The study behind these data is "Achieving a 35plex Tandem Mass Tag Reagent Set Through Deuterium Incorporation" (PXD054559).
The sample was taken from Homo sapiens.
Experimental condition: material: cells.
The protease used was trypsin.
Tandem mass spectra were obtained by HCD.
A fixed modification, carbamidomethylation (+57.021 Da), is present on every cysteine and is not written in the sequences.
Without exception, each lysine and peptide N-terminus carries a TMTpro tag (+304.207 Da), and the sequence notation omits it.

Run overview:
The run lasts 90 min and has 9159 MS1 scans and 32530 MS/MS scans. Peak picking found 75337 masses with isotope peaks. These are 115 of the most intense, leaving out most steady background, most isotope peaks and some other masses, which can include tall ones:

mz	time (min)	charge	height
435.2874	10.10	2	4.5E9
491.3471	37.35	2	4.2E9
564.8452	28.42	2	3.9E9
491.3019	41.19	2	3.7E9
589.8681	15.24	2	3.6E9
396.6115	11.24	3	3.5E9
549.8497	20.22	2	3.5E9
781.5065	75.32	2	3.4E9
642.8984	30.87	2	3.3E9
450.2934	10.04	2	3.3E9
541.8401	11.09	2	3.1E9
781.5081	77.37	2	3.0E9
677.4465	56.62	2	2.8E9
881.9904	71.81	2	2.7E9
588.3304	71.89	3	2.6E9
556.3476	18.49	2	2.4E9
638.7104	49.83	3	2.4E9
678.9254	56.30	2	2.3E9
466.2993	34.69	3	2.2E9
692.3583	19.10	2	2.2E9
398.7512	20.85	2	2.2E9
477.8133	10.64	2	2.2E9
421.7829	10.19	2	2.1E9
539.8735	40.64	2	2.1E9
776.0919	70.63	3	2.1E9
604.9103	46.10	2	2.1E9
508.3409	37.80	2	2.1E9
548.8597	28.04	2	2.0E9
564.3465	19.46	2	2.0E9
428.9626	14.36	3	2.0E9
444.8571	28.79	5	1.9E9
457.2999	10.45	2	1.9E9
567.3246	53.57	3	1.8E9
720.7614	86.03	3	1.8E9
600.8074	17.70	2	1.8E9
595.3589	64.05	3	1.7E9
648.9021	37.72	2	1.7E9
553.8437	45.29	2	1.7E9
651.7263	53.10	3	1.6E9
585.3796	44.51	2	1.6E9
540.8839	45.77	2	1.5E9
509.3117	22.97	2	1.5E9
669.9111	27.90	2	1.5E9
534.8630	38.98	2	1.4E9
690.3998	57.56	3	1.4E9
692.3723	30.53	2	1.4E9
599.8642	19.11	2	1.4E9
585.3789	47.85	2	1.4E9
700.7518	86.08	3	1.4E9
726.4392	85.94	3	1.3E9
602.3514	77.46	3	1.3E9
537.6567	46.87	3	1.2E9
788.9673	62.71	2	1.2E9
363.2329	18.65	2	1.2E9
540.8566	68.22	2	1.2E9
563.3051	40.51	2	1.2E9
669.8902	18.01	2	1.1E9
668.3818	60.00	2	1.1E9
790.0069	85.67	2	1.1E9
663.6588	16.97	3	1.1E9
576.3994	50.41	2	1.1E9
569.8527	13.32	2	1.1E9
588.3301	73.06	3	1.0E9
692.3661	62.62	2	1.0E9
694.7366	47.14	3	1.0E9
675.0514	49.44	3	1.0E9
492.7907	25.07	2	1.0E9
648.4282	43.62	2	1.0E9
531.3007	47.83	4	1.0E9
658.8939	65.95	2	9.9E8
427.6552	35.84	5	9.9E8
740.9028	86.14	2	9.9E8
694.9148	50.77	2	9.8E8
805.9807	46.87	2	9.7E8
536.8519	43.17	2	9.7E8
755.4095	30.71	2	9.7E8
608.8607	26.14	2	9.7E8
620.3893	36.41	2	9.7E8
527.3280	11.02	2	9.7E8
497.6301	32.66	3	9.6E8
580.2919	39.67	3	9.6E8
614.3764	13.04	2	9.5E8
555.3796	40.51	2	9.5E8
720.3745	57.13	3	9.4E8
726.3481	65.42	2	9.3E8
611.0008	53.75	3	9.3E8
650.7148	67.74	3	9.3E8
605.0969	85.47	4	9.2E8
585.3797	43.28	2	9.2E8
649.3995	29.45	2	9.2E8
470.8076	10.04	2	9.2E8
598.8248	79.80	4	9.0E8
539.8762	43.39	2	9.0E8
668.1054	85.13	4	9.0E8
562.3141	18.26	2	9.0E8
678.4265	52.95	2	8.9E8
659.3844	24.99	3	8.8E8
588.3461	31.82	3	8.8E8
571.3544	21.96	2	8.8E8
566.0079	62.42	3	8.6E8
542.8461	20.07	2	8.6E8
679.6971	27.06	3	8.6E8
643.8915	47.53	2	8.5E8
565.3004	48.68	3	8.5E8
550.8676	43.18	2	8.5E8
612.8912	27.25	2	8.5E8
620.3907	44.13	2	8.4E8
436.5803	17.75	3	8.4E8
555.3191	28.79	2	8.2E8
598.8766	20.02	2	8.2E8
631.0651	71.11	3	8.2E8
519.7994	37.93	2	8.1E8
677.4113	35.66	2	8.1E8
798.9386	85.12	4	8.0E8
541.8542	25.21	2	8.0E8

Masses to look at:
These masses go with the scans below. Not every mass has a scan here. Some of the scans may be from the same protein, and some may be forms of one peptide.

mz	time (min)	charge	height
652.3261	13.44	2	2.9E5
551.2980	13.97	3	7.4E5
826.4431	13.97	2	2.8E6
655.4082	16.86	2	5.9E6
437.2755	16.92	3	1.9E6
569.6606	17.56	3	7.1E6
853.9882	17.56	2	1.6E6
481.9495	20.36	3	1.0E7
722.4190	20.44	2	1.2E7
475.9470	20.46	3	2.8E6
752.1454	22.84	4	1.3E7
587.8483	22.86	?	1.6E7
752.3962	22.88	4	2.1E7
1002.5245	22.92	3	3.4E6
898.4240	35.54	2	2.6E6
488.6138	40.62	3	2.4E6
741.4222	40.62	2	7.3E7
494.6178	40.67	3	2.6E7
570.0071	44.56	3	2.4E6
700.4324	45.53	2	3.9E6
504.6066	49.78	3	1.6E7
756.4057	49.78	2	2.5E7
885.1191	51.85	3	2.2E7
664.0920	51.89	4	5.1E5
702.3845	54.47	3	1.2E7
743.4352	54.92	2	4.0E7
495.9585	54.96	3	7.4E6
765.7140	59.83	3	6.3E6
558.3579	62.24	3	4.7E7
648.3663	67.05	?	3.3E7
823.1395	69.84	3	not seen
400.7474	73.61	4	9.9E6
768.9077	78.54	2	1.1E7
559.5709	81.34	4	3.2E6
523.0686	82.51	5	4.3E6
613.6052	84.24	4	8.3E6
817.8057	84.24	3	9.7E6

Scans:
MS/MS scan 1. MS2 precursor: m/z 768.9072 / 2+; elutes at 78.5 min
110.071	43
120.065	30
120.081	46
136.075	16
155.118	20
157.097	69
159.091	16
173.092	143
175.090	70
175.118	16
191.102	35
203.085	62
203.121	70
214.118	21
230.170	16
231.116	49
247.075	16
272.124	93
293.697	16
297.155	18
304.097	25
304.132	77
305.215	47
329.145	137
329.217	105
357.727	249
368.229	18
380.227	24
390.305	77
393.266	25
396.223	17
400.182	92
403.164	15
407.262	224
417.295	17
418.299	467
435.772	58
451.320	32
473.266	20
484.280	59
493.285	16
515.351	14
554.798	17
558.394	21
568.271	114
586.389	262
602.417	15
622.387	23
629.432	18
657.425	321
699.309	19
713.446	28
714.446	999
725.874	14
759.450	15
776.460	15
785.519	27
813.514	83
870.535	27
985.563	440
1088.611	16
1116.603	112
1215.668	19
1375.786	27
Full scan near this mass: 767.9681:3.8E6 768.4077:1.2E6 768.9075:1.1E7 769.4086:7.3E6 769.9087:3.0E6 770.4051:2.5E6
First choice: LPAAGVGDMVMAT
Estimated confidence: 99%
From: Large ribosomal subunit protein uL14 (RPL23, P62829)
Labelled peaks: y1 at 120.07, internal-GV at 157.10, y2-H2O at 173.09, internal-MA-CO at 175.09, y2 at 191.10, internal-MA at 203.09, internal-MV-CO at 203.12, internal-GVG at 214.12, internal-MV at 231.12, internal-DM at 247.08, internal-VGD at 272.12, internal-PAAG at 297.16, internal-GDM at 304.10, y3-H2O at 304.13, whole tag at 305.22, internal-GVGD at 329.15, a1 at 390.31, internal-PAAGV at 396.22, internal-VGDM at 403.16, b1 at 418.30, b2 at 515.35, a3 at 558.39, b3 at 586.39, a4 at 629.43, b4 at 657.43, b5 at 714.45, a6 at 785.52, b6 at 813.51, b7 at 870.54, b8 at 985.56, a9 at 1088.61, b9 at 1116.60, b10 at 1215.67

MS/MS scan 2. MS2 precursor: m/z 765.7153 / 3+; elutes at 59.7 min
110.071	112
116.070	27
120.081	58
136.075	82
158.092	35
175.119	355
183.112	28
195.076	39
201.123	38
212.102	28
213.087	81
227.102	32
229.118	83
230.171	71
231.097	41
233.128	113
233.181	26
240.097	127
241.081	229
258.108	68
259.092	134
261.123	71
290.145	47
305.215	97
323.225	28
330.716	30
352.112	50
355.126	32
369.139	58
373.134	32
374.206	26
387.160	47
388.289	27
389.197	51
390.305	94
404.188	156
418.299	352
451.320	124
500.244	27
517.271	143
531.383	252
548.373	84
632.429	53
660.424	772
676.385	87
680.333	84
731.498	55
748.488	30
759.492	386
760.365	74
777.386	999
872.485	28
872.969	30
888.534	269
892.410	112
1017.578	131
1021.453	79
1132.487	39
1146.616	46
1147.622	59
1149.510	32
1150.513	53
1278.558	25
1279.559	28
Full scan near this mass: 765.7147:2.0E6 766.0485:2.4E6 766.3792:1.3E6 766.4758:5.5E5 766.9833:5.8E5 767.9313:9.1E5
First choice: IIEVEEEQEDPYLNDR
Estimated confidence: 99%
From: Fibulin-1 (FBLN1, P23142)
Labelled peaks: Y immonium at 136.08, y1-NH3 at 158.09, y1 at 175.12, internal-EV-CO at 201.12, internal-DP at 213.09, internal-EV at 229.12, internal-EE-CO at 231.10, internal-PY-CO at 233.13, internal-EQ-H2O at 240.10, internal-EE-H2O at 241.08, internal-EQ at 258.11, internal-EE at 259.09, internal-PY at 261.12, y2 at 290.15, whole tag at 305.22, internal-QED-H2O at 355.13, internal-QED at 373.13, internal-PYL at 374.21, y3-NH3 at 387.16, y6^2+ at 389.20, a1 at 390.31, y3 at 404.19, b1 at 418.30, y4-NH3 at 500.24, y4 at 517.27, b2 at 531.38, a3 at 632.43, b3 at 660.42, y5 at 680.33, a4 at 731.50, b4 at 759.49, y6-NH3 at 760.37, y6 at 777.39, b5 at 888.53, y7 at 892.41, b6 at 1017.58, y8 at 1021.45, y9-NH3 at 1132.49, b7 at 1146.62, b7 13C at 1147.62, y9 at 1149.51, y10 at 1278.56, y10 13C at 1279.56

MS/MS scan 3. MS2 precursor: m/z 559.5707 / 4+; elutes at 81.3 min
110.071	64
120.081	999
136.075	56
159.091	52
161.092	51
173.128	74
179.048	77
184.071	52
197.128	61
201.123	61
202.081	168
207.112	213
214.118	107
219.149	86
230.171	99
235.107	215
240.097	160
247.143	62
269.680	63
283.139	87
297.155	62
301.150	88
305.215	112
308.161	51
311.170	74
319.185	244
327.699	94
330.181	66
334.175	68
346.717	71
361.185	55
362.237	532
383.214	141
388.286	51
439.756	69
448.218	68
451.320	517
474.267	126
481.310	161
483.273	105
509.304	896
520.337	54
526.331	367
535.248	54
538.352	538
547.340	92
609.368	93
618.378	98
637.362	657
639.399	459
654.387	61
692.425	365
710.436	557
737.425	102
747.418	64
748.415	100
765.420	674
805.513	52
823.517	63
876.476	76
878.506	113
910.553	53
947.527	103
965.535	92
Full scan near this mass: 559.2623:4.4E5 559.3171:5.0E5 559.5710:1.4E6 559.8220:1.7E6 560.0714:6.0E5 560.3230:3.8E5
First choice: GFQQISFVNSIATSK
Estimated confidence: 99%
From: DNA topoisomerase 2-alpha (TOP2A, P11388)
Labelled peaks: F immonium at 120.08, internal-IS-CO at 173.13, internal-NS-H2O at 184.07, internal-IS at 201.12, internal-NS at 202.08, internal-SF-CO at 207.11, internal-VN at 214.12, internal-FV-CO at 219.15, internal-SF at 235.11, internal-FV at 247.14, y2^2+ at 269.68, internal-VNS-H2O at 283.14, internal-VNS at 301.15, whole tag at 305.22, internal-SFV at 334.18, y4-H2O^2+ at 346.72, internal-FVN at 361.19, b1 at 362.24, internal-SFVN at 448.22, y1 at 451.32, a2 at 481.31, b2 at 509.30, y2-H2O at 520.34, y2 at 538.35, a3 at 609.37, b3 at 637.36, y3 at 639.40, y4-H2O at 692.43, y4 at 710.44, a4 at 737.43, b4-H2O at 747.42, b4 at 765.42, y5-H2O at 805.51, y5 at 823.52, b5 at 878.51, y6 at 910.55, b6-H2O at 947.53, b6 at 965.54

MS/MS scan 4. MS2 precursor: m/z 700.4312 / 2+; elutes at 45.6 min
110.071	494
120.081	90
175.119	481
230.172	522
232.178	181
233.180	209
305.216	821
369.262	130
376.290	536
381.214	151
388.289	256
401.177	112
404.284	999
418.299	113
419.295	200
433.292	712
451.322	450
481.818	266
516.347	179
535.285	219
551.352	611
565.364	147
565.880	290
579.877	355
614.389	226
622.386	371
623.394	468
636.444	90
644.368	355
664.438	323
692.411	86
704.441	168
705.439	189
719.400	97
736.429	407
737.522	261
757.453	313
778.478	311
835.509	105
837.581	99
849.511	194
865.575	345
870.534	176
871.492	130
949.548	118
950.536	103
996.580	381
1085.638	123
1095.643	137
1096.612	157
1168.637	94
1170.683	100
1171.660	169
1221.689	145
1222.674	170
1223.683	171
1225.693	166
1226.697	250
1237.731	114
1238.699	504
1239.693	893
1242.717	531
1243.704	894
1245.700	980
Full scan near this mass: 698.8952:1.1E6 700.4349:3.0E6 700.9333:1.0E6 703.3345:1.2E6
First choice: VFLNGNK
Estimated confidence: 99%
From: DNA topoisomerase 2-alpha (TOP2A, P11388)
Labelled peaks: F immonium at 120.08, whole tag at 305.22, a1 at 376.29, b1 at 404.28, y1 at 451.32, b2 at 551.35, y2 at 565.36, y3 at 622.39, a3 at 636.44, b3 at 664.44, y4-NH3 at 719.40, y4 at 736.43, b4 at 778.48, b5 at 835.51, y5 at 849.51, b6 at 949.55, y6 at 996.58

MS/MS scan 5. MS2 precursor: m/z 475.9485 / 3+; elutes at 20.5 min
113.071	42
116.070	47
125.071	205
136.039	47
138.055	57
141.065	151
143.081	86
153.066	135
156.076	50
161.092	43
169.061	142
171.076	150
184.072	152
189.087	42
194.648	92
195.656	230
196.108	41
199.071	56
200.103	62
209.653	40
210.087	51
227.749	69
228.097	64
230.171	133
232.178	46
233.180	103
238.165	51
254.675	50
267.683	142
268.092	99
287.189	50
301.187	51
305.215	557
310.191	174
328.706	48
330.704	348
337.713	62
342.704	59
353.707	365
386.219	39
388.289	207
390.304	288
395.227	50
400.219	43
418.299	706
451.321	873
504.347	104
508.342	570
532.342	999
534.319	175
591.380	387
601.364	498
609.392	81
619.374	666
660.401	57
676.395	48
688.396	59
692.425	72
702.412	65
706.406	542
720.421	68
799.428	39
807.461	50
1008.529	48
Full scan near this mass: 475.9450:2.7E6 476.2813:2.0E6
First choice: IGGSTDT(-h2o)GK
Estimated confidence: 75%
Lower-ranked matches: IGGSTD(-h2o)TGK (confidence 15%)
Localization is not certain.
From: Dolichyl-diphosphooligosaccharide--protein glycosyltransferase subunit STT3A (STT3A, P46977)
Labelled peaks for the first candidate: internal-T(-h2o)G-CO at 113.07, internal-T(-h2o)G at 141.07, internal-ST-CO at 161.09, internal-DT(-h2o)-CO at 171.08, internal-ST at 189.09, internal-DT(-h2o) at 199.07, y2^2+ at 254.68, y3-H2O^2+ at 287.19, whole tag at 305.22, y4^2+ at 353.71, a1 at 390.30, y5-H2O^2+ at 395.23, b1 at 418.30, y1 at 451.32, a3 at 504.35, y2 at 508.34, b3 at 532.34, y3 at 591.38, b4-H2O at 601.36, b4 at 619.37, y4-H2O at 688.40, a5 at 692.43, b5-H2O at 702.41, y4 at 706.41, b5 at 720.42, y5 at 807.46, y8 at 1008.53

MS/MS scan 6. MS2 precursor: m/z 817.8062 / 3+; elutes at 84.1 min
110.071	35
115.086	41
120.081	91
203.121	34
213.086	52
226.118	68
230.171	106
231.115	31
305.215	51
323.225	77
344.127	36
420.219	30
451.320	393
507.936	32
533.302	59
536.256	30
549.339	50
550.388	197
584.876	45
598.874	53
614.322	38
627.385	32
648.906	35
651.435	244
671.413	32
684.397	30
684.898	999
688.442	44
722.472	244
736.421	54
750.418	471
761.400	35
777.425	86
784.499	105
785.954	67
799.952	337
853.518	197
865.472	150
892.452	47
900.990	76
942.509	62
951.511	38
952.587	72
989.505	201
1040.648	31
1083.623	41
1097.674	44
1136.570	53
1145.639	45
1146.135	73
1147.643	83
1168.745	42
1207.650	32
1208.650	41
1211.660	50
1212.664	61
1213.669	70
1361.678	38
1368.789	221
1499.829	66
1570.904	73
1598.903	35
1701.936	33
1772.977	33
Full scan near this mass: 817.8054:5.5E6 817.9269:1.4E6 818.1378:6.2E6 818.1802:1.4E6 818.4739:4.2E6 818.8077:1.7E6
First choice: LNRLPAAGVGDMVMATVK
Estimated confidence: 99%
From: Large ribosomal subunit protein uL14 (RPL23, P62829)
Labelled peaks: internal-MV-CO at 203.12, internal-MV at 231.12, whole tag at 305.22, y1 at 451.32, b8^2+ at 549.34, y2 at 550.39, b9^2+ at 598.87, b10^2+ at 627.39, y3 at 651.44, b3-NH3 at 671.41, b11^2+ at 684.90, b3 at 688.44, y4 at 722.47, b12^2+ at 750.42, y13^2+ at 777.43, b4-NH3 at 784.50, b13^2+ at 799.95, y5 at 853.52, b14^2+ at 865.47, b15^2+ at 900.99, b16-H2O^2+ at 942.51, b16^2+ at 951.51, y6 at 952.59, b7 at 1040.65, y7 at 1083.62, b8 at 1097.67, b11 at 1368.79, b12 at 1499.83, a13 at 1570.90, b13 at 1598.90

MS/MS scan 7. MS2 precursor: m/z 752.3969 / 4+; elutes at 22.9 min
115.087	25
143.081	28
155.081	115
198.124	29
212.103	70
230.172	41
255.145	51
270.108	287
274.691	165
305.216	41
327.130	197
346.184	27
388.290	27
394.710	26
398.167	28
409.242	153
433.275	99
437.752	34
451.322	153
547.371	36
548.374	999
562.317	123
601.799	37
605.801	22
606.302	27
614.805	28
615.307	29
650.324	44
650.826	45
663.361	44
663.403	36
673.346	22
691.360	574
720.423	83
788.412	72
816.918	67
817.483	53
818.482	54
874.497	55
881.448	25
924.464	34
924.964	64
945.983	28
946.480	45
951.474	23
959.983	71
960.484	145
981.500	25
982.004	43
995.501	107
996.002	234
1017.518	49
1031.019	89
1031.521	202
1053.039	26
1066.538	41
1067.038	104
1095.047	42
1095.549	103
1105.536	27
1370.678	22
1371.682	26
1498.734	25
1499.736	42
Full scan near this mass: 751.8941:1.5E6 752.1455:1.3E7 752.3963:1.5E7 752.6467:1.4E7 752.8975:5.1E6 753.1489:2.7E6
First choice: QEEPPPGPQRPDQSAAAAGPGDPK as its M+1 isotope
Estimated confidence: 99%
From: Telomerase RNA component interacting RNase (TRIR, Q9BQ61)
Labelled peaks: internal-AA-CO at 115.09, internal-AA at 143.08, internal-PG at 155.08, internal-GPG at 212.10, internal-PGD at 270.11, y2^2+ at 274.69, whole tag at 305.22, internal-GPGD at 327.13, y5^2+ at 409.24, b1 at 433.28, y6^2+ at 437.75, y1 at 451.32, y2 at 548.37, b2 at 562.32, a3 at 663.36, y3 at 663.40, b3-H2O at 673.35, b3 at 691.36, y4 at 720.42, b4 at 788.41, b12^2+ at 816.92, y5 at 817.48, y5 13C at 818.48, y6 at 874.50, b14^2+ at 924.46, b14^2+ 13C at 924.96, b15-NH3^2+ at 951.47, b15^2+ at 959.98, b15^2+ 13C at 960.48, b16^2+ at 995.50, b16^2+ 13C at 996.00, b17^2+ at 1031.02, b17^2+ 13C at 1031.52, b18^2+ at 1066.54, b18^2+ 13C at 1067.04, b19^2+ at 1095.05, b19^2+ 13C at 1095.55

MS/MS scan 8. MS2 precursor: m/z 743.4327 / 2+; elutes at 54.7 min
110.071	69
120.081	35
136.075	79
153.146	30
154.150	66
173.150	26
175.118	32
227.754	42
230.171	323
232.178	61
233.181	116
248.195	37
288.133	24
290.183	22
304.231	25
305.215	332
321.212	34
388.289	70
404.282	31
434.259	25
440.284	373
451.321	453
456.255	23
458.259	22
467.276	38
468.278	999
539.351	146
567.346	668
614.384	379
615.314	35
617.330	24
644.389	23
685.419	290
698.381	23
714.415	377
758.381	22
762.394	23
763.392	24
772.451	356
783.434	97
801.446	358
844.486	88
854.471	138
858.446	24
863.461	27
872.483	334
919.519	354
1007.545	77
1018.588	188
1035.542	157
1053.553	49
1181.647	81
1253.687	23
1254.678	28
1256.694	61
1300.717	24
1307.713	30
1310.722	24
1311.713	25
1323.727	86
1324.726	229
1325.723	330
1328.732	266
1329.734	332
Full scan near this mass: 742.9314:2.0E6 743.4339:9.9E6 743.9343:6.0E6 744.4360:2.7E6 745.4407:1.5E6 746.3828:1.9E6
First choice: YVFSAYK
Estimated confidence: 99%
From: Polynucleotide 5'-hydroxyl-kinase NOL9 (NOL9, Q5SY16)
Labelled peaks: F immonium at 120.08, Y immonium at 136.08, whole tag at 305.22, a1 at 440.28, y1 at 451.32, b1 at 468.28, a2 at 539.35, b2 at 567.35, y2 at 614.38, y3 at 685.42, b3 at 714.42, y4 at 772.45, b4-H2O at 783.43, b4 at 801.45, a5 at 844.49, b5-H2O at 854.47, b5 at 872.48, y5 at 919.52, a6 at 1007.55, y6 at 1018.59, b6 at 1035.54

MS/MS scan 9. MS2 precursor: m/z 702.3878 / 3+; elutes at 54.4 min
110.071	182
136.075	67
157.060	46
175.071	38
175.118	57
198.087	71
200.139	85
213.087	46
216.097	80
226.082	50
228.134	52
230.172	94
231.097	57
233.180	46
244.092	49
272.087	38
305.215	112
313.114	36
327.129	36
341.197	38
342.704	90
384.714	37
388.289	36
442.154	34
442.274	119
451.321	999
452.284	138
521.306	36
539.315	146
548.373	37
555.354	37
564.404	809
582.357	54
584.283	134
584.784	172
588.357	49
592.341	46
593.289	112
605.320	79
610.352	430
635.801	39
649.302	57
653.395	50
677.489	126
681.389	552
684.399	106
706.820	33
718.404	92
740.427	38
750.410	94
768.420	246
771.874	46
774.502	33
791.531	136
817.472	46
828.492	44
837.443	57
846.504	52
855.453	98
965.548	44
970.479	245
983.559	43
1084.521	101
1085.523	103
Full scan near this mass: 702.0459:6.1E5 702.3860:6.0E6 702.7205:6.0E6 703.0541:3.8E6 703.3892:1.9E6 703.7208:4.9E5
First choice: FSAASSDNTENLIK
Estimated confidence: 90%
From: Phosphatidylinositol 3-kinase regulatory subunit alpha (PIK3R1, P27986)
Labelled peaks: internal-SS-H2O at 157.06, internal-SS at 175.07, internal-NT-H2O at 198.09, internal-NL-CO at 200.14, internal-TE-H2O at 213.09, internal-NT at 216.10, internal-EN-H2O at 226.08, internal-NL at 228.13, internal-TE at 231.10, internal-EN at 244.09, whole tag at 305.22, y1 at 451.32, b1 at 452.28, b2-H2O at 521.31, b2 at 539.32, y2 at 564.40, a3 at 582.36, b3-H2O at 592.34, b3 at 610.35, a4 at 653.40, y3 at 677.49, b4 at 681.39, a5 at 740.43, b5-H2O at 750.41, b5 at 768.42, y4-NH3 at 774.50, y4 at 791.53, b6-H2O at 837.44, b6 at 855.45, b7 at 970.48, b8 at 1084.52, b8 13C at 1085.52

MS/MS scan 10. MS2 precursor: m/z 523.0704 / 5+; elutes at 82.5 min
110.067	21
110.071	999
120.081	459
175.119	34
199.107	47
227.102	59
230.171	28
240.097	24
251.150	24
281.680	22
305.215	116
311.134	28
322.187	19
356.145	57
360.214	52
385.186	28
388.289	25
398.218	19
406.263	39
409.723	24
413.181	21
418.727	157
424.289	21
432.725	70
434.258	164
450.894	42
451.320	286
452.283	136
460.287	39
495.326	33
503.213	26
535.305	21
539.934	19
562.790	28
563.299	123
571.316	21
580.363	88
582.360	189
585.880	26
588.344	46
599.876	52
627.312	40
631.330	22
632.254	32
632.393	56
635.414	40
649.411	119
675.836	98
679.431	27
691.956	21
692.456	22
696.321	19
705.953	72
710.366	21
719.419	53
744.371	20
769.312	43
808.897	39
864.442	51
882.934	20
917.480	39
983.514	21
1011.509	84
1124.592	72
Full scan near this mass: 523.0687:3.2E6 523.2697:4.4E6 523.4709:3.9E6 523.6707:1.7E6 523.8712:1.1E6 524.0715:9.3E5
First choice: EEFT(-h2o)AFLHPEEFEHMK
Estimated confidence: 85%
Lower-ranked matches: something else (confidence 15%)
From: Reticulocalbin-1 (RCN1, Q15293)
Labelled peaks: H immonium at 110.07, F immonium at 120.08, internal-PE-CO at 199.11, internal-PE at 227.10, internal-LH at 251.15, whole tag at 305.22, internal-PEE at 356.15, y3^2+ at 360.21, internal-FLH at 398.22, a1 at 406.26, b1 at 434.26, y8^3+ at 450.89, y1 at 451.32, internal-PEEF at 503.21, a2 at 535.31, y6^2+ at 562.79, b2 at 563.30, y2 at 582.36, y7^2+ at 627.31, b8^2+ at 631.33, internal-PEEFE at 632.25, y8^2+ at 675.84, b3 at 710.37, y3 at 719.42, b10^2+ at 744.37, internal-PEEFEH at 769.31, b11^2+ at 808.90, b5 at 864.44, a6 at 983.51, b6 at 1011.51, b7 at 1124.59

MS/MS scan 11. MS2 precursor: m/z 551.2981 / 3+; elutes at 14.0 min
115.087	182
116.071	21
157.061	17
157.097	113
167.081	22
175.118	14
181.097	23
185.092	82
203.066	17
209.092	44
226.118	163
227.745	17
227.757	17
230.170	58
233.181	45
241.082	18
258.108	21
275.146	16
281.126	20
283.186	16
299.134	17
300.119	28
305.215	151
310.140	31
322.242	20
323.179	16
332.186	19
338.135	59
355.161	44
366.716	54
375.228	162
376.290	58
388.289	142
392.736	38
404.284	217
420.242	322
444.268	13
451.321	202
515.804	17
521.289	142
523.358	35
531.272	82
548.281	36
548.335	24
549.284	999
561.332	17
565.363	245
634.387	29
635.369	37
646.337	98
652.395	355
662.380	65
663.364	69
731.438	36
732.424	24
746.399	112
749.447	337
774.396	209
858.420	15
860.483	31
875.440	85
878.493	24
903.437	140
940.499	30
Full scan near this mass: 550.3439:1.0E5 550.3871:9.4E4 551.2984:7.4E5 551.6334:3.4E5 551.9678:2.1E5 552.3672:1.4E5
First choice: DEPQEPSNK
Estimated confidence: 99%
From: Nucleoprotein TPR (TPR, P12270)
Labelled peaks: internal-PS-CO at 157.10, internal-PS-H2O at 167.08, internal-PS at 185.09, internal-PQ at 226.12, internal-QE at 258.11, internal-PSN-H2O at 281.13, y2^2+ at 283.19, internal-PSN at 299.13, whole tag at 305.22, internal-EPQ at 355.16, y4-NH3^2+ at 366.72, y4^2+ at 375.23, b1 at 420.24, y1 at 451.32, a2 at 521.29, b2-H2O at 531.27, y2-NH3 at 548.34, b2 at 549.28, y2 at 565.36, y3-H2O at 634.39, y3-NH3 at 635.37, b3 at 646.34, y3 at 652.40, y4-H2O at 731.44, y4-NH3 at 732.42, a4 at 746.40, y4 at 749.45, b4 at 774.40, y5-H2O at 860.48, a5 at 875.44, y5 at 878.49, b5 at 903.44

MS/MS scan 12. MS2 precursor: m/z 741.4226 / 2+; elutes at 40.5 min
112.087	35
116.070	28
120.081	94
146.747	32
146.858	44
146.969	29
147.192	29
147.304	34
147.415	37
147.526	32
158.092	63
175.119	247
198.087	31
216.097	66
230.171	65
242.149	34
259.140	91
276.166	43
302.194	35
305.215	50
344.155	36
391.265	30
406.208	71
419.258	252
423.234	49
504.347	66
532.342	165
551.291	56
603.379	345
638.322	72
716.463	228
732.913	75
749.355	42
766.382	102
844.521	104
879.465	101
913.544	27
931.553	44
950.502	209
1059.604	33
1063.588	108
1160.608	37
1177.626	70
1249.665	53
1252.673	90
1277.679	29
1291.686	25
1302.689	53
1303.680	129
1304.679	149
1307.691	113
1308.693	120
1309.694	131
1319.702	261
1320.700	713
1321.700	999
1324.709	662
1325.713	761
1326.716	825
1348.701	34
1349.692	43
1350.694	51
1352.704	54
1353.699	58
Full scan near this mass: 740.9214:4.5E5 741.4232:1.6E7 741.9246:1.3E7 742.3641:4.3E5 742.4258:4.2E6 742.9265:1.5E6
First choice: NIAIQSQFTR
Estimated confidence: 99%
From: Nucleoprotein TPR (TPR, P12270)
Labelled peaks: R-NH3 immonium at 112.09, F immonium at 120.08, y1-NH3 at 158.09, y1 at 175.12, y2-NH3 at 259.14, y2 at 276.17, whole tag at 305.22, internal-QSQ at 344.16, a1 at 391.27, y3-NH3 at 406.21, b1 at 419.26, y3 at 423.23, a2 at 504.35, b2 at 532.34, y4 at 551.29, b3 at 603.38, y5 at 638.32, b4 at 716.46, precursor-NH3^2+ at 732.91, y6-NH3 at 749.36, y6 at 766.38, b5 at 844.52, y7 at 879.47, b6-H2O at 913.54, b6 at 931.55, y8 at 950.50, b7 at 1059.60, y9 at 1063.59

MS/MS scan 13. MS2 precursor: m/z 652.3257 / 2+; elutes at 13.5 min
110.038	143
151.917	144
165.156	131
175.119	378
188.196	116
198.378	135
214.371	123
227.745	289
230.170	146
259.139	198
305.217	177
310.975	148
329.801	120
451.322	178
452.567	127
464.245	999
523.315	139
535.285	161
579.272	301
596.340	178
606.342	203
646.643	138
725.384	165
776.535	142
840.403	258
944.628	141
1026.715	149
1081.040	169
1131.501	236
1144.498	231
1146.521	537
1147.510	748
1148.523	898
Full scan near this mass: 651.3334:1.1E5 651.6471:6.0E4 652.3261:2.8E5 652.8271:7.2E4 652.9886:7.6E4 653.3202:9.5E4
First choice: GSFEDSTTR
Estimated confidence: 65%
Lower-ranked matches: something else (confidence 35%)
From: cGMP-dependent protein kinase 1 (PRKG1, Q13976), if the peptide is right
Labelled peaks: y1 at 175.12, y2-NH3 at 259.14, y4 at 464.25, y5 at 579.27, b3 at 596.34, b4 at 725.38, b5 at 840.40

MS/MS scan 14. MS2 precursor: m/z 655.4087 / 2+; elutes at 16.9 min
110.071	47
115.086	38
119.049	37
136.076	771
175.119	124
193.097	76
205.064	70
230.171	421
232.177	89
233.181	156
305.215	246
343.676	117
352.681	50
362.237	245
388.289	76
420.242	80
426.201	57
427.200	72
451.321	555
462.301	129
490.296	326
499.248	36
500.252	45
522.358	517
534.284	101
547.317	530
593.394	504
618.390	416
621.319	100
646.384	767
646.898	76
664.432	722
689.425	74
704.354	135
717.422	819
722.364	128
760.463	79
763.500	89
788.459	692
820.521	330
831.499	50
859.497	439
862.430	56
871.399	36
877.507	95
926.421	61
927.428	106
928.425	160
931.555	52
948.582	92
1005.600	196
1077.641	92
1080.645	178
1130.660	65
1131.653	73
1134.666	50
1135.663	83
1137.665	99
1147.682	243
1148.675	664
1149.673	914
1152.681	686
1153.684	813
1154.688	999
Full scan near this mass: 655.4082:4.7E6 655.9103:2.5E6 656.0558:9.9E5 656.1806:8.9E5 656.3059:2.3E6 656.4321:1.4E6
First choice: GQGVAAAK
Estimated confidence: 99%
From: Coiled-coil and C2 domain-containing protein 1B (CC2D1B, Q5T0F9)
Labelled peaks: whole tag at 305.22, b1 at 362.24, y1 at 451.32, a2 at 462.30, b2 at 490.30, y2 at 522.36, b3 at 547.32, y3 at 593.39, a4 at 618.39, b4 at 646.38, precursor-NH3^2+ at 646.90, y4 at 664.43, a5 at 689.43, b5 at 717.42, a6 at 760.46, y5 at 763.50, b6 at 788.46, y6 at 820.52, a7 at 831.50, b7 at 859.50, y7-NH3 at 931.56, y7 at 948.58

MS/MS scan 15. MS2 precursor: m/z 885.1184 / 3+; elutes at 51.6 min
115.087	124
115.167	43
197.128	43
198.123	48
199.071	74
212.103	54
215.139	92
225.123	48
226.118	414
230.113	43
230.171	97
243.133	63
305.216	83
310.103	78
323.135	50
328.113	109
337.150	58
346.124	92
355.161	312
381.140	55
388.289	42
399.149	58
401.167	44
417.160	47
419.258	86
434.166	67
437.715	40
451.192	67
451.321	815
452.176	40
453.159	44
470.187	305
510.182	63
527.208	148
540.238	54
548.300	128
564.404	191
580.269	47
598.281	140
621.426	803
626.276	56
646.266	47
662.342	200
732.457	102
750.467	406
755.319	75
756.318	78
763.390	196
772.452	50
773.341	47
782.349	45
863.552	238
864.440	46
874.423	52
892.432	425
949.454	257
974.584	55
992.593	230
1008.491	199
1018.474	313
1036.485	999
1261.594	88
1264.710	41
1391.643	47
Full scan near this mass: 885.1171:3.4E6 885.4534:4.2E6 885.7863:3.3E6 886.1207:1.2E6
First choice: NENTEGSPQEDGVELEGLK
Estimated confidence: 99%
From: DNA topoisomerase 2-alpha (TOP2A, P11388)
Labelled peaks: internal-PQ-CO at 198.12, internal-EL-CO at 215.14, internal-EL-H2O at 225.12, internal-PQ at 226.12, internal-EL at 243.13, whole tag at 305.22, internal-PQE-H2O at 337.15, internal-PQE at 355.16, internal-EDGV at 401.17, b1 at 419.26, y1 at 451.32, internal-PQED at 470.19, internal-PQEDG at 527.21, b2 at 548.30, y2 at 564.40, y3 at 621.43, internal-PQEDGV at 626.28, b3 at 662.34, y4-H2O at 732.46, y4 at 750.47, b4 at 763.39, y5 at 863.55, a5 at 864.44, b5-H2O at 874.42, b5 at 892.43, b6 at 949.45, y6-H2O at 974.58, y6 at 992.59, a7 at 1008.49, b7-H2O at 1018.47, b7 at 1036.49, b9 at 1261.59

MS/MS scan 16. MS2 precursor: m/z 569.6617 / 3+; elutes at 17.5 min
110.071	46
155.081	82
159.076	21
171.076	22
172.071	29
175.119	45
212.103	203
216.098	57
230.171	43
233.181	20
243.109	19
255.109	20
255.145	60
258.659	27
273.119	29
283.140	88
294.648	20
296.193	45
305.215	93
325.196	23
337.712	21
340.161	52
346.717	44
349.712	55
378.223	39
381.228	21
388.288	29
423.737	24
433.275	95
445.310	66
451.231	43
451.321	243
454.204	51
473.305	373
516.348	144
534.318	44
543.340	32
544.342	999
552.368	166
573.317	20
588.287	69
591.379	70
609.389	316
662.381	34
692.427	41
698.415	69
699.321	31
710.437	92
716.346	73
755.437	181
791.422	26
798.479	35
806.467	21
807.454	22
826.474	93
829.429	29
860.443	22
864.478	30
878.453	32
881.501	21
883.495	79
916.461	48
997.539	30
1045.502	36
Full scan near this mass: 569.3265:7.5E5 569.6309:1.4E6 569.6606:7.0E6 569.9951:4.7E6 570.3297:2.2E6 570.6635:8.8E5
First choice: PAAPGGAGNTGTK
Estimated confidence: 99%
From: Cytoskeleton-associated protein 5 (CKAP5, Q14008)
Labelled peaks: internal-PG at 155.08, internal-TG at 159.08, internal-GN at 172.07, internal-PGG at 212.10, internal-NT at 216.10, internal-AGN at 243.11, internal-GNT-H2O at 255.11, internal-GNT at 273.12, internal-APGG at 283.14, y3-H2O^2+ at 296.19, whole tag at 305.22, internal-PGGAG at 340.16, y4-H2O^2+ at 346.72, a2 at 445.31, y1 at 451.32, internal-PGGAGN at 454.20, b2 at 473.31, a3 at 516.35, b3 at 544.34, y2 at 552.37, y10-H2O^2+ at 573.32, y3-H2O at 591.38, y3 at 609.39, y4-H2O at 692.43, b5 at 698.42, y4 at 710.44, b6 at 755.44, a7 at 798.48, y5-H2O at 806.47, y5-NH3 at 807.45, b7 at 826.47, y6-NH3 at 864.48, y6 at 881.50, b8 at 883.50, b9 at 997.54

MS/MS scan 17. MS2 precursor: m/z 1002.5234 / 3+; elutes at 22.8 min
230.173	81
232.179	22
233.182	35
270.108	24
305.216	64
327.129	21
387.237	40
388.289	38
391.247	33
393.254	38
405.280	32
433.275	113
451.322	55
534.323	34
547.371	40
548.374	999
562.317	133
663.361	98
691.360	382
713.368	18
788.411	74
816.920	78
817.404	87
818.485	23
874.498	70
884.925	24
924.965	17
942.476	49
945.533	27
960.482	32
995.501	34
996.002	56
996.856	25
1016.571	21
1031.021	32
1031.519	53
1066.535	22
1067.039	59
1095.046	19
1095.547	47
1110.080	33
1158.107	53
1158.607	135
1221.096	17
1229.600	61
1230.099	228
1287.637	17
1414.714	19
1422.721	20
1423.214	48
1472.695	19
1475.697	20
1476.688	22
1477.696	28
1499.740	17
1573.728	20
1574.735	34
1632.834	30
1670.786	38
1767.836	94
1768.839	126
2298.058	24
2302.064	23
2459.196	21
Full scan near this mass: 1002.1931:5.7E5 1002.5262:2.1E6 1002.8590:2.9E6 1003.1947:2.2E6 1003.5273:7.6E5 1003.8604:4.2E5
First choice: QEEPPPGPQRPDQSAAAAGPGDPK
Estimated confidence: 90%
From: Telomerase RNA component interacting RNase (TRIR, Q9BQ61)
Labelled peaks: internal-PGD at 270.11, whole tag at 305.22, internal-GPGD at 327.13, a1 at 405.28, b1 at 433.28, y1 at 451.32, a2 at 534.32, y2 at 548.37, b2 at 562.32, a3 at 663.36, b3 at 691.36, b4 at 788.41, b12^2+ at 816.92, y6 at 874.50, y7 at 945.53, b16^2+ at 995.50, b16^2+ 13C at 996.00, precursor-NH3^3+ at 996.86, y8 at 1016.57, b17^2+ at 1031.02, b17^2+ 13C at 1031.52, b18^2+ at 1066.54, b19^2+ at 1095.05, b19^2+ 13C at 1095.55, y21^2+ at 1158.11, y21^2+ 13C at 1158.61, b22-NH3^2+ at 1221.10, b22^2+ at 1229.60, b12 at 1632.83

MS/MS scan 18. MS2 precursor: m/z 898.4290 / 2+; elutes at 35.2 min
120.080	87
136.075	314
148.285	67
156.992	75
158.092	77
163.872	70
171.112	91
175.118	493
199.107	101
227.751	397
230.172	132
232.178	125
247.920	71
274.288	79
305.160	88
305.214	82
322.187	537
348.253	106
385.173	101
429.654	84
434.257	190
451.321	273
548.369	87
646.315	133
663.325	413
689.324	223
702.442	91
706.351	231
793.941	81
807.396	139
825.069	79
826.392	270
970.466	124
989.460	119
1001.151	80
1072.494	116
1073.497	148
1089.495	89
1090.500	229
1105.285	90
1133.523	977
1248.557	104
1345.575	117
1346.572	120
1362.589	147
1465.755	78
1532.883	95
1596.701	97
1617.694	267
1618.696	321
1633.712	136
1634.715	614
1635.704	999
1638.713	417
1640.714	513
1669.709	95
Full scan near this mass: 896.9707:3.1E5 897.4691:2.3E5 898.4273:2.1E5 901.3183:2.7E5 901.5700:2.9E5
First choice: ENDYYTPTGEFR
Estimated confidence: 99%
From: Dolichyl-diphosphooligosaccharide--protein glycosyltransferase subunit STT3A (STT3A, P46977)
Labelled peaks: F immonium at 120.08, Y immonium at 136.08, y1-NH3 at 158.09, internal-TP-CO at 171.11, y1 at 175.12, internal-TP at 199.11, y2-NH3 at 305.16, whole tag at 305.21, y2 at 322.19, internal-PTGE at 385.17, b1 at 434.26, b3 at 663.33, y6-NH3 at 689.32, y6 at 706.35, y7 at 807.40, b4 at 826.39, y8 at 970.47, b5 at 989.46, b6-H2O at 1072.49, b6-H2O 13C at 1073.50, b6 at 1090.50, y9 at 1133.52, y10 at 1248.56, y11-NH3 at 1345.58, y11-NH3 13C at 1346.57, y11 at 1362.59

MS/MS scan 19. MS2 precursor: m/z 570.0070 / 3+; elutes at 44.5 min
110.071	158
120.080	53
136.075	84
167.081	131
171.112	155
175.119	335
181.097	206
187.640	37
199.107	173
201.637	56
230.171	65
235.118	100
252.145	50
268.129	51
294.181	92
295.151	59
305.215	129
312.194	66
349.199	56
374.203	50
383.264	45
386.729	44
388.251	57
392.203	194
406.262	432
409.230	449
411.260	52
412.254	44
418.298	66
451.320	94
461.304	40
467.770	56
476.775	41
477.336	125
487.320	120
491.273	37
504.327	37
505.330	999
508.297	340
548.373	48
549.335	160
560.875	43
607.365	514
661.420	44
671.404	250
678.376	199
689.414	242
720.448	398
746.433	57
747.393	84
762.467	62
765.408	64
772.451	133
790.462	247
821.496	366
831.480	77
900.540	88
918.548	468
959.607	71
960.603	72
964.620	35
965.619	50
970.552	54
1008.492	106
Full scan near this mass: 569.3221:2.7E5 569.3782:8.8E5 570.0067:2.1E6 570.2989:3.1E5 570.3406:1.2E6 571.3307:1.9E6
First choice: TVPSTPTLVVPHR
Estimated confidence: 99%
From: Nucleoprotein TPR (TPR, P12270)
Labelled peaks: H immonium at 110.07, internal-TP-CO at 171.11, y1 at 175.12, internal-TP-H2O at 181.10, internal-TP at 199.11, internal-PH at 235.12, y2-NH3 at 295.15, whole tag at 305.22, y3-NH3 at 392.20, b1 at 406.26, y3 at 409.23, internal-PTLV at 411.26, a2 at 477.34, b2-H2O at 487.32, y4-NH3 at 491.27, b2 at 505.33, y4 at 508.30, y5 at 607.37, a4 at 661.42, b4-H2O at 671.40, b4 at 689.41, y6 at 720.45, a5 at 762.47, b5-H2O at 772.45, b5 at 790.46, y7 at 821.50, y8-H2O at 900.54, y8 at 918.55, b7-H2O at 970.55

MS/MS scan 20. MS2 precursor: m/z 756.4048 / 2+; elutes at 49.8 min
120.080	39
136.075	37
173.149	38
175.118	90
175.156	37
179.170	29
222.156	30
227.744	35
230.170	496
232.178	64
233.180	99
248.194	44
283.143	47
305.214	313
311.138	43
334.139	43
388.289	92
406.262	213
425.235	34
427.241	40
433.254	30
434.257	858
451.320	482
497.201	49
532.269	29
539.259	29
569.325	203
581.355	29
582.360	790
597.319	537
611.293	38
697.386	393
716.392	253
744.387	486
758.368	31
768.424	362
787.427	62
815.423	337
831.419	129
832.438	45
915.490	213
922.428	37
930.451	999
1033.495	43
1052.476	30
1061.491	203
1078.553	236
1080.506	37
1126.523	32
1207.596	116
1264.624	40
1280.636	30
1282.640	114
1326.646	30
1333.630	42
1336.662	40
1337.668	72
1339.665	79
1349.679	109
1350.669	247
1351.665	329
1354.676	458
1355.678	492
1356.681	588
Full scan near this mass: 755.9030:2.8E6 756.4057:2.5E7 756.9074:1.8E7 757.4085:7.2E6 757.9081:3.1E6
First choice: EYFADMK
Estimated confidence: 99%
From: DNA topoisomerase 2-alpha (TOP2A, P11388)
Labelled peaks: F immonium at 120.08, Y immonium at 136.08, internal-YF-CO at 283.14, whole tag at 305.21, internal-YF at 311.14, internal-FAD at 334.14, a1 at 406.26, b1 at 434.26, y1 at 451.32, internal-YFAD at 497.20, a2 at 569.33, y2 at 582.36, b2 at 597.32, y3 at 697.39, a3 at 716.39, b3 at 744.39, y4 at 768.42, a4 at 787.43, b4 at 815.42, y5 at 915.49, b5 at 930.45, a6 at 1033.50, b6 at 1061.49, y6 at 1078.55

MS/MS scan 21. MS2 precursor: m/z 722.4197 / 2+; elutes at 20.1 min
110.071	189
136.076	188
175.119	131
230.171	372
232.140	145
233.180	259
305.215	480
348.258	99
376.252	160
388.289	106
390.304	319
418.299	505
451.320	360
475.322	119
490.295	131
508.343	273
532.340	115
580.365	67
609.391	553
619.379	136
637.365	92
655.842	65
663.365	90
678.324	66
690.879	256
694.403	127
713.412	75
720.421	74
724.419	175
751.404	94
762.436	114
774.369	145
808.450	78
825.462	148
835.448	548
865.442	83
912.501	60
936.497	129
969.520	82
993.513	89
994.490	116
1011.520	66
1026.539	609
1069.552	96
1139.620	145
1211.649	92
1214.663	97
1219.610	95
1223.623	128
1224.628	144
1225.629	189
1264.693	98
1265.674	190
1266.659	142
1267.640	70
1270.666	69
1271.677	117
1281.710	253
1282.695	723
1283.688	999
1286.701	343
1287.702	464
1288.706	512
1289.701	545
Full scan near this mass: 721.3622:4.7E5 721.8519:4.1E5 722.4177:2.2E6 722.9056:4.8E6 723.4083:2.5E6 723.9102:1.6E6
First choice: IGGSTDTGK
Estimated confidence: 99%
From: Dolichyl-diphosphooligosaccharide--protein glycosyltransferase subunit STT3A (STT3A, P46977)
Labelled peaks: whole tag at 305.22, a1 at 390.30, b1 at 418.30, y1 at 451.32, b2 at 475.32, y2 at 508.34, b3 at 532.34, y3 at 609.39, b4 at 619.38, precursor-H2O^2+ at 713.41, b5 at 720.42, y4 at 724.42, y5 at 825.46, b6 at 835.45, y6 at 912.50, b7 at 936.50, y7 at 969.52, b8 at 993.51, y8 at 1026.54
Probable co-eluting peptide: ANFNNEK (2+), giving b2 at 490.30, y2 at 580.37, b3 at 637.37, y3 at 694.40, b4 at 751.40, y4 at 808.45, b6 at 994.49

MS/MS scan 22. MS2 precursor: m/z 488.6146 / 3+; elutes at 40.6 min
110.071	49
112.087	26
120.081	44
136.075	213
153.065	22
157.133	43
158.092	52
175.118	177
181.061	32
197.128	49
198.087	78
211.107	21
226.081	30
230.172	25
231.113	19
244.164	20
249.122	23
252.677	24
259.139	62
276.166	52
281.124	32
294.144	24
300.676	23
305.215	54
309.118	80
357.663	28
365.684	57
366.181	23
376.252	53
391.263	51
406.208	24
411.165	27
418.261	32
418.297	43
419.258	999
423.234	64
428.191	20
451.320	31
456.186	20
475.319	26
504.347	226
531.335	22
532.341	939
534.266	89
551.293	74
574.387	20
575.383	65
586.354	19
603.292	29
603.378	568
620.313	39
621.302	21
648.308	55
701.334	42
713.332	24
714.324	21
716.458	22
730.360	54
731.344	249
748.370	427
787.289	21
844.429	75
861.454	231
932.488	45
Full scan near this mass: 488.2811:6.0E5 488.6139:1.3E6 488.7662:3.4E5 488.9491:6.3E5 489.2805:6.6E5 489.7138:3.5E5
Against scan 12, this peptide measures about 18.01 Da lighter. Shared peaks include that scan's b1, b2, b3, b4, y1, y2, y3 and y4. Moved by the same mass: that scan's y5 to 620.31, y6 to 748.37, y7 to 861.45, y8 to 932.49.
First choice: NIAIQS(-h2o)QFTR
Estimated confidence: 90%
From: Nucleoprotein TPR (TPR, P12270)
Labelled peaks: R-NH3 immonium at 112.09, F immonium at 120.08, y1-NH3 at 158.09, y1 at 175.12, internal-QS(-h2o) at 198.09, internal-FT-H2O at 231.11, internal-FT at 249.12, y2-NH3 at 259.14, y2 at 276.17, whole tag at 305.22, y6-H2O^2+ at 365.68, y6-NH3^2+ at 366.18, a1 at 391.26, y3-NH3 at 406.21, b1 at 419.26, y3 at 423.23, a2 at 504.35, b2 at 532.34, y4-NH3 at 534.27, y4 at 551.29, a3 at 575.38, b3-NH3 at 586.35, y5-NH3 at 603.29, b3 at 603.38, y5 at 620.31, b4 at 716.46, y6-H2O at 730.36, y6-NH3 at 731.34, y6 at 748.37, y7-NH3 at 844.43, y7 at 861.45, y8 at 932.49

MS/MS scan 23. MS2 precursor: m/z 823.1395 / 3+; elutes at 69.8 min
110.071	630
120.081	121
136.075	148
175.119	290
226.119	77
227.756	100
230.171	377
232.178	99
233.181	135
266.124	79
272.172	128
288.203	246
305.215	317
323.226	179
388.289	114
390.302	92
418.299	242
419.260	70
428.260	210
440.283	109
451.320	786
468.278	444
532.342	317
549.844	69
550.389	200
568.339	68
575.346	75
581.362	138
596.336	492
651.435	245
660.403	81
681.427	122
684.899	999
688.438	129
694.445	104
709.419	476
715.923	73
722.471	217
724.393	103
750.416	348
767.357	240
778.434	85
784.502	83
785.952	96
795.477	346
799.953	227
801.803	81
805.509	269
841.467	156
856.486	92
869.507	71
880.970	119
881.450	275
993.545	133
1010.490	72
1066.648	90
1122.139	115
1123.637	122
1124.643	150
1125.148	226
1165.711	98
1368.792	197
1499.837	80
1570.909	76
Relative to scan 6, this peptide measures about 16.00 Da heavier. Recurring here: scan 6's b11^2+, b12, b12^2+, b13^2+, y1, y2, y3 and y4. Shifted by that mass: that scan's y5 to 869.51.
First choice: LNRLPAAGVGDMVM(ox)ATVK
Estimated confidence: 99%
From: Large ribosomal subunit protein uL14 (RPL23, P62829)
Labelled peaks: whole tag at 305.22, a1 at 390.30, b1 at 418.30, y1 at 451.32, b2 at 532.34, y2 at 550.39, y3 at 651.44, b11^2+ at 684.90, b3 at 688.44, y4 at 722.47, b12^2+ at 750.42, b4-NH3 at 784.50, b13^2+ at 799.95, precursor-CH4SO^3+ at 801.80, y5-CH4SO at 805.51, y5 at 869.51, b11 at 1368.79, b12 at 1499.84

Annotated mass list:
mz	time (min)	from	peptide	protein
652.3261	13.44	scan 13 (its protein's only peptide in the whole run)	GSFEDSTTR (uncertain)	PRKG1, if the peptide is right (rests on one peptide)
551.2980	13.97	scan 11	DEPQEPSNK	TPR
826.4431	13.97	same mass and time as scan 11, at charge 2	DEPQEPSNK	TPR
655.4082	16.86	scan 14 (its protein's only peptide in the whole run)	GQGVAAAK	CC2D1B (rests on one peptide)
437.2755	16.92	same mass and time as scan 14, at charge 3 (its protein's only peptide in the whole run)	GQGVAAAK	CC2D1B (rests on one peptide)
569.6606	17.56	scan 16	PAAPGGAGNTGTK	CKAP5
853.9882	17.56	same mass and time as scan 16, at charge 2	PAAPGGAGNTGTK	CKAP5
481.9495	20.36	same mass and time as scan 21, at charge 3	IGGSTDTGK	STT3A
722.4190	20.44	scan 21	IGGSTDTGK	STT3A
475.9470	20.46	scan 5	IGGSTDT(-h2o)GK (site uncertain)	STT3A
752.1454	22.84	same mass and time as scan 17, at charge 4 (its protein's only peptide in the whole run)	QEEPPPGPQRPDQSAAAAGPGDPK	TRIR (rests on one peptide)
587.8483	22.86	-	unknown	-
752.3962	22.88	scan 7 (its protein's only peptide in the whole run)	QEEPPPGPQRPDQSAAAAGPGDPK as its M+1 isotope	TRIR (rests on one peptide)
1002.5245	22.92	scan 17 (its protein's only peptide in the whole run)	QEEPPPGPQRPDQSAAAAGPGDPK	TRIR (rests on one peptide)
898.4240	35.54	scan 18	ENDYYTPTGEFR	STT3A
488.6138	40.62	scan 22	NIAIQS(-h2o)QFTR	TPR
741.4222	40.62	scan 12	NIAIQSQFTR	TPR
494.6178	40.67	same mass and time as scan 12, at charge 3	NIAIQSQFTR	TPR
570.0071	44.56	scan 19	TVPSTPTLVVPHR	TPR
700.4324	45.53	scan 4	VFLNGNK	TOP2A
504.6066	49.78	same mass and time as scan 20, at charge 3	EYFADMK	TOP2A
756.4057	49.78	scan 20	EYFADMK	TOP2A
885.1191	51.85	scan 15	NENTEGSPQEDGVELEGLK	TOP2A
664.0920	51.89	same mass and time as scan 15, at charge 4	NENTEGSPQEDGVELEGLK	TOP2A
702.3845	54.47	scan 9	FSAASSDNTENLIK	PIK3R1
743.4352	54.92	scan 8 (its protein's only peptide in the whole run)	YVFSAYK	NOL9 (rests on one peptide)
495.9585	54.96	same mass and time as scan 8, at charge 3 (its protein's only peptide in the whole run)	YVFSAYK	NOL9 (rests on one peptide)
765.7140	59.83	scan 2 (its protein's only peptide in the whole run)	IIEVEEEQEDPYLNDR	FBLN1 (rests on one peptide)
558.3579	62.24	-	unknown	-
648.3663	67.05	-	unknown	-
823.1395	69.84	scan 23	LNRLPAAGVGDMVM(ox)ATVK	RPL23
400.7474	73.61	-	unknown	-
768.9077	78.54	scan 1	LPAAGVGDMVMAT	RPL23
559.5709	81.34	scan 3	GFQQISFVNSIATSK	TOP2A
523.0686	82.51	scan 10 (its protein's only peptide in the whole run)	EEFT(-h2o)AFLHPEEFEHMK	RCN1 (rests on one peptide)
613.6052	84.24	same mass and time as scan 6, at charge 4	LNRLPAAGVGDMVMATVK	RPL23
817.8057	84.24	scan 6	LNRLPAAGVGDMVMATVK	RPL23

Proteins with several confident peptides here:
- Scans 1, 6 and 23: 2 peptides of Large ribosomal subunit protein uL14 (RPL23, P62829). These scans cover residues 49-66 of its 140 residues.
- Scans 3, 4, 15 and 20: 4 peptides of DNA topoisomerase 2-alpha (TOP2A, P11388). These scans cover residues 255-261, 307-321, 626-632 and 1241-1259 of its 1531 residues.
- Scans 5, 18 and 21: 2 peptides of Dolichyl-diphosphooligosaccharide--protein glycosyltransferase subunit STT3A (STT3A, P46977). These scans cover residues 602-610 and 614-625 of its 705 residues.
- Scans 11, 12, 19 and 22: 3 peptides of Nucleoprotein TPR (TPR, P12270). These scans cover residues 106-115, 1629-1637 and 2133-2145 of its 2363 residues.